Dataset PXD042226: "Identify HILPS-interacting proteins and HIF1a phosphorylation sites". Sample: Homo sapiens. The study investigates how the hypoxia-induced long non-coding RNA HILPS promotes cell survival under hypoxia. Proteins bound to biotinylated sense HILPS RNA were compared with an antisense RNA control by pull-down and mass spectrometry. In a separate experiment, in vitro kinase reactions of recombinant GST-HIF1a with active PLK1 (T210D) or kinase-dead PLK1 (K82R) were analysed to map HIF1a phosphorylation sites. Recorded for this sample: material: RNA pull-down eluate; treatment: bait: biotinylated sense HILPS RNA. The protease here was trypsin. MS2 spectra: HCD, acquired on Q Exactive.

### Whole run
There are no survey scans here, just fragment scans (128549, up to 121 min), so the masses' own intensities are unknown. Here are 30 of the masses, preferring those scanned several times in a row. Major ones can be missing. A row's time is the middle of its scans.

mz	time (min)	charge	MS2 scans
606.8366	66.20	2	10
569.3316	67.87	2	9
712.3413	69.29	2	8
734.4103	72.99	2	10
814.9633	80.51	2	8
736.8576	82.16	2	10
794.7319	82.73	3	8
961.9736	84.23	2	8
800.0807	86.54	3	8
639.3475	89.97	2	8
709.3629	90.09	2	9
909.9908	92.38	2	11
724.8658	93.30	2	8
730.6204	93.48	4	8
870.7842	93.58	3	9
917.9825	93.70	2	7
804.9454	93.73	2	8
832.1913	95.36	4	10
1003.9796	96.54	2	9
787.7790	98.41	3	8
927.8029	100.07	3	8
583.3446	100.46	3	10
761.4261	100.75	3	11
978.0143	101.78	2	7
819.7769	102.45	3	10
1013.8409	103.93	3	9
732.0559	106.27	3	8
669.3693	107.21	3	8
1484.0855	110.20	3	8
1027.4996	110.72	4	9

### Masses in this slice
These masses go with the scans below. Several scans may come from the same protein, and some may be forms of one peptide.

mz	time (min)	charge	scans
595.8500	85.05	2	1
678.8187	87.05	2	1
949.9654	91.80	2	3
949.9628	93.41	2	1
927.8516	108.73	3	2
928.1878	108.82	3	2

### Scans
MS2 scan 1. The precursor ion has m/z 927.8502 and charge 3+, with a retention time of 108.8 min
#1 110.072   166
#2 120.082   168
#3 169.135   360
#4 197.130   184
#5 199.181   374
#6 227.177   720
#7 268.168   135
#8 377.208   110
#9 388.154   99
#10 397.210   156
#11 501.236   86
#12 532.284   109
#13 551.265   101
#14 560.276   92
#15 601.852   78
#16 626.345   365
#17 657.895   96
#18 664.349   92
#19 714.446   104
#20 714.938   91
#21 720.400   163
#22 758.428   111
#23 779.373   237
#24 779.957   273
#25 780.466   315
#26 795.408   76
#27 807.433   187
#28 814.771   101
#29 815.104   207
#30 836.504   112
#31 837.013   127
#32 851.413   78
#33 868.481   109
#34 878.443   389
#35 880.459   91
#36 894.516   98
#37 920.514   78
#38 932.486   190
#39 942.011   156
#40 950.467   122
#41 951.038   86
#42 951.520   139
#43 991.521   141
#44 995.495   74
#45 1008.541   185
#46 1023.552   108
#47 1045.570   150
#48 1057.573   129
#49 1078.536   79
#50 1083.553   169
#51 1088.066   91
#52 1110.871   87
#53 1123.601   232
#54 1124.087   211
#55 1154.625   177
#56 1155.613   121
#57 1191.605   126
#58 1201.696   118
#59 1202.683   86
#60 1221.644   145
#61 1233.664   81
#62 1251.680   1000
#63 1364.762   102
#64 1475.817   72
Call: LLLPVAEYFSGVQLPPHLSPFVTEK
Estimated probability: 0.99
Fragment annotation: 110.072 (imm. H) | 120.082 (imm. F) | 169.135 (internal PV-CO) | 197.130 (internal PV) | 199.181 (a2) | 227.177 (b2) | 268.168 (internal PVA) | 377.208 (y3) | 397.210 (internal PVAE) | 560.276 (internal PVAEY) | 626.345 (y11^2+) | 720.400 (y6) | 807.433 (y7) | 814.771 (y22^3+) | 815.104 (y22^3+ M+1) | 868.481 (y16^2+) | 920.514 (y8) | 942.011 (y17^2+) | 1023.552 (y18^2+) | 1057.573 (y9) | 1088.066 (y19^2+) | 1154.625 (y10) | 1221.644 (y22^2+) | 1233.664 (y11-H2O) | 1251.680 (y11) | 1364.762 (y12)

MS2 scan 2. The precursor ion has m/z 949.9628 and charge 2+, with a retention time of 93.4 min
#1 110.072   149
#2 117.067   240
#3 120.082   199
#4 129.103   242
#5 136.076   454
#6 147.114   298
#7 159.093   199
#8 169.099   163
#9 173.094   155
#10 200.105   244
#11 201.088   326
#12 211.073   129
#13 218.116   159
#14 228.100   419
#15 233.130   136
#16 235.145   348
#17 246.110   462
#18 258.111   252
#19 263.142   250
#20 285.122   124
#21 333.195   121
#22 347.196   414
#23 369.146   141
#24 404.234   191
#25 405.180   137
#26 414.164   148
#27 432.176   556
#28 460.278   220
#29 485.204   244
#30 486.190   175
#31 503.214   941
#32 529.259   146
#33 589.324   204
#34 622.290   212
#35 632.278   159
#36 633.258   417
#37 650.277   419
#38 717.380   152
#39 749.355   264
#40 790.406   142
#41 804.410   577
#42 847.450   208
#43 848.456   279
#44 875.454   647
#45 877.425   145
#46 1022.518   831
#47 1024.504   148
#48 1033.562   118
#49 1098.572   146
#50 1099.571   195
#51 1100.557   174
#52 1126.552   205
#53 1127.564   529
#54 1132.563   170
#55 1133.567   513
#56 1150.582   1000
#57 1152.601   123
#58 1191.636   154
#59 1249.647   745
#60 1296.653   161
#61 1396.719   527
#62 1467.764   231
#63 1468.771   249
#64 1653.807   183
Call: STGE(cam)AFVQFASQEIAEK
Estimated probability: 0.25
Other contenders: (cam)-STGEAFVQFASQEIAEK, 0.20
Fragment annotation under the best match: 120.082 (imm. F) | 129.103 (y1-H2O) | 147.114 (y1) | 173.094 (internal AE-CO) | 201.088 (internal AE) | 218.116 (a3) | 228.100 (b3-H2O) | 246.110 (b3) | 258.111 (internal E(cam)A) | 347.196 (y3) | 405.180 (internal E(cam)AF) | 414.164 (b4-H2O) | 432.176 (b4) | 460.278 (y4) | 485.204 (b5-H2O) | 503.214 (b5) | 589.324 (y5) | 622.290 (a6) | 632.278 (b6-H2O) | 650.277 (b6) | 717.380 (y6) | 749.355 (b7) | 804.410 (y7) | 875.454 (y8) | 877.425 (b8) | 1022.518 (y9) | 1132.563 (y10-H2O) | 1133.567 (y10-NH3) | 1150.582 (y10) | 1249.647 (y11) | 1396.719 (y12) | 1467.764 (y13) | 1468.771 (y13 M+1) | 1653.807 (y14)

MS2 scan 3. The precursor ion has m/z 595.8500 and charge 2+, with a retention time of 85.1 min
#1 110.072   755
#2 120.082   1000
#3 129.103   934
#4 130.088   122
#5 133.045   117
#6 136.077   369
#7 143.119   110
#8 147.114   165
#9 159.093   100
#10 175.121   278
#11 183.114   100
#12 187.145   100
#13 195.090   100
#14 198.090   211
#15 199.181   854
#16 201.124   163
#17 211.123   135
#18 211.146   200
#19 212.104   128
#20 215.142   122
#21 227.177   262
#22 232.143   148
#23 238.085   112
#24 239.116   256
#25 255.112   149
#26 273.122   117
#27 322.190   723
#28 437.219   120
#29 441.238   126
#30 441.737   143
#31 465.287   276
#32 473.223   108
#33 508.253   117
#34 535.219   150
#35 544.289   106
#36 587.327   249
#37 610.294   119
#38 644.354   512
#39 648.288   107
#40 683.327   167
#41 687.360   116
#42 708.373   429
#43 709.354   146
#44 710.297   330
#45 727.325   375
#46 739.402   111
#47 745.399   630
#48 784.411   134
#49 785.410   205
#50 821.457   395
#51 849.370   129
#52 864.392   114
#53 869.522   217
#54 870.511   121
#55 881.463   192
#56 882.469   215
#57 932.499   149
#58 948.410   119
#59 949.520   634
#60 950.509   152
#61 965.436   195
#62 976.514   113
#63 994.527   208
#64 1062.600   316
Call: KLQLSLADFR
Estimated probability: 0.99
Fragment annotation: 120.082 (imm. F) | 175.121 (y1) | 322.190 (y2) | 437.219 (y3) | 508.253 (y4) | 708.373 (y6) | 821.457 (y7) | 869.522 (b8) | 932.499 (y8-NH3) | 949.520 (y8) | 1062.600 (y9)

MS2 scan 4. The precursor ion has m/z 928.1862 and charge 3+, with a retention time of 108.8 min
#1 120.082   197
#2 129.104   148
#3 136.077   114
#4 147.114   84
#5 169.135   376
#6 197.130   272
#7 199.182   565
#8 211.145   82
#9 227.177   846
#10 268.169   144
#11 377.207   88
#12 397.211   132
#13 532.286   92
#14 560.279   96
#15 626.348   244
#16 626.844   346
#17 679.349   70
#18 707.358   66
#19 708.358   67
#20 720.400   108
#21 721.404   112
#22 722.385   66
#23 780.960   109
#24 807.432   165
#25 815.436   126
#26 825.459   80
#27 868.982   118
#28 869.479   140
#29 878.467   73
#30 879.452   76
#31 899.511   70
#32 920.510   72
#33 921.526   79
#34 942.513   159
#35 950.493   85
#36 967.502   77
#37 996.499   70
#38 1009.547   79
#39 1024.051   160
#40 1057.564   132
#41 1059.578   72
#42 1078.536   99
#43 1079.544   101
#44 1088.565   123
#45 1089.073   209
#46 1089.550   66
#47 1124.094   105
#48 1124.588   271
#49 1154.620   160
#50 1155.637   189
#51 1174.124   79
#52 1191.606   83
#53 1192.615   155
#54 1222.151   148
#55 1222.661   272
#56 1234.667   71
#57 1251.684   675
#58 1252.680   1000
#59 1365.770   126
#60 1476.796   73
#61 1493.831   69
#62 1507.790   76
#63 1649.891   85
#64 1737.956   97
Call: LLLPVAEYFSGVQ(deam)LPPHLSPFVTEK
Estimated probability: 0.50
Fragment annotation: 120.082 (imm. F) | 129.104 (y1-H2O) | 136.077 (imm. Y) | 147.114 (y1) | 169.135 (internal PV-CO) | 197.130 (internal PV) | 199.182 (a2) | 211.145 (internal LP) | 227.177 (b2) | 268.169 (internal PVA) | 377.207 (y3) | 397.211 (internal PVAE) | 560.279 (internal PVAEY) | 626.348 (y11^2+) | 626.844 (y11^2+ M+1) | 720.400 (y6) | 807.432 (y7) | 825.459 (y15^2+) | 868.982 (y16^2+) | 869.479 (y16^2+ M+1) | 899.511 (b8) | 920.510 (y8) | 942.513 (y17^2+) | 1024.051 (y18^2+) | 1057.564 (y9) | 1079.544 (y19-H2O^2+) | 1088.565 (y19^2+) | 1089.073 (y19^2+ M+1) | 1124.094 (y20^2+) | 1124.588 (y20^2+ M+1) | 1154.620 (y10) | 1222.151 (y22^2+) | 1222.661 (y22^2+ M+1) | 1234.667 (y11-NH3) | 1251.684 (y11) | 1252.680 (y11 M+1) | 1476.796 (y13-NH3) | 1493.831 (y13) | 1649.891 (y15)

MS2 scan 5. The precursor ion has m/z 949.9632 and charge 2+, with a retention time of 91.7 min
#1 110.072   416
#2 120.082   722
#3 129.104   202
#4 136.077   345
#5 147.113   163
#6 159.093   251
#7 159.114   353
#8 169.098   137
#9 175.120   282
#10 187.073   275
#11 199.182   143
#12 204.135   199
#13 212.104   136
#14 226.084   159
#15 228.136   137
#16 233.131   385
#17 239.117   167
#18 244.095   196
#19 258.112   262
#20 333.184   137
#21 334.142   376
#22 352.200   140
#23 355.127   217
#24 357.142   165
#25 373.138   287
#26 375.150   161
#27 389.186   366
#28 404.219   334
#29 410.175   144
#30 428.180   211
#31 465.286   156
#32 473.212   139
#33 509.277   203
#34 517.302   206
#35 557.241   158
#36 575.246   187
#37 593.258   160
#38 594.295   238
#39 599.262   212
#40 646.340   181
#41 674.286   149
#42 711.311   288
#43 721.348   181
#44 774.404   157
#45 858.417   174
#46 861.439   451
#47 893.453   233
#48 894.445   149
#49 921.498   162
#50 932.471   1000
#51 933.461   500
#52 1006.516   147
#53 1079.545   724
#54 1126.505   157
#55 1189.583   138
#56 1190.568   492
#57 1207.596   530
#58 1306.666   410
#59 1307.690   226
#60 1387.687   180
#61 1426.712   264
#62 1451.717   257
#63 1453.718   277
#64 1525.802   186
Call: STGEAFVQFASQEIAE(cam)K
Estimated probability: 0.70
Fragment annotation: 120.082 (imm. F) | 129.104 (y1-H2O) | 147.113 (y1) | 357.142 (b4-H2O) | 375.150 (b4) | 404.219 (y3) | 428.180 (b5-H2O) | 517.302 (y4) | 575.246 (b6-H2O) | 593.258 (b6) | 646.340 (y5) | 774.404 (y6) | 861.439 (y7) | 932.471 (y8) | 1079.545 (y9) | 1189.583 (y10-H2O) | 1190.568 (y10-NH3) | 1207.596 (y10) | 1306.666 (y11) | 1453.718 (y12)

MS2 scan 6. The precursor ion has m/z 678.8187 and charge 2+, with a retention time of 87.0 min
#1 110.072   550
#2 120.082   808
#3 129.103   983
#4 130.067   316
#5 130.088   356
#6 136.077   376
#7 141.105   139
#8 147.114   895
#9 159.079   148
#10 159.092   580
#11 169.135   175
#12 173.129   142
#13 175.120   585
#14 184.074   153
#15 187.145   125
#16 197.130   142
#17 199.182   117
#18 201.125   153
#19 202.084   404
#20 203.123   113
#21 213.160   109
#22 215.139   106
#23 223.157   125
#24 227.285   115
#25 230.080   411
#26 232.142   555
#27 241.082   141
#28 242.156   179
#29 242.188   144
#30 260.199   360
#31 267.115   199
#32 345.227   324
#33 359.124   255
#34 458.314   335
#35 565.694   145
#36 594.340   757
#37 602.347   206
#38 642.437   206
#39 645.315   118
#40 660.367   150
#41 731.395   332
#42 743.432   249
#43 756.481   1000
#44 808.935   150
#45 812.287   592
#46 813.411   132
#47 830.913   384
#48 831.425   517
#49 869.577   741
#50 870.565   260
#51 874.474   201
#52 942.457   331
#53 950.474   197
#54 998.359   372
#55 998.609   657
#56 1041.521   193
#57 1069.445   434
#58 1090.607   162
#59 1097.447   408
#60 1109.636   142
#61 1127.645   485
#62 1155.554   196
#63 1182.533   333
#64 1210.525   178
Call: SNNVEMDWVLK, carrying a sodium ion in place of a proton (+21.982 Da) at an undetermined site
Estimated probability: 0.90
Fragment annotation: 129.103 (y1-H2O) | 130.088 (y1-NH3) | 147.114 (y1) | 159.092 (imm. W) | 184.074 (b2-H2O) | 202.084 (b2) | 242.188 (y2-H2O) | 260.199 (y2) | 660.367 (y5) | 812.287 (b7) | 942.457 (y7) | 998.359 (b8) | 1041.521 (y8) | 1069.445 (a9) | 1097.447 (b9) | 1155.554 (y9) | 1182.533 (a10) | 1210.525 (b10)

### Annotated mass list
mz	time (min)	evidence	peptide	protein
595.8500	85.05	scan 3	KLQLSLADFR	PES1
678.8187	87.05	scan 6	SNNVEMDWVLK + a sodium ion in place of a proton (+21.982 Da) (site open)	HNRNPH1
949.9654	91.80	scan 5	STGEAFVQFASQEIAE(cam)K (uncertain)	HNRNPH1 (or a close relative), if the peptide is right
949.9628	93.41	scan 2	STGE(cam)AFVQFASQEIAEK (only a guess)	HNRNPH1 (or a close relative), if the peptide is right
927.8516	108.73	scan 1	LLLPVAEYFSGVQLPPHLSPFVTEK	PES1
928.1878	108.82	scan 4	LLLPVAEYFSGVQ(deam)LPPHLSPFVTEK (only a guess)	PES1, if the peptide is right

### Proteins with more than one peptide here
- Scans 1 and 3: 2 peptides of Pescadillo homolog (PES1, O00541). These scans cover residues 26-35 and 406-430 of its 588 residues. Scan 4 may belong here too.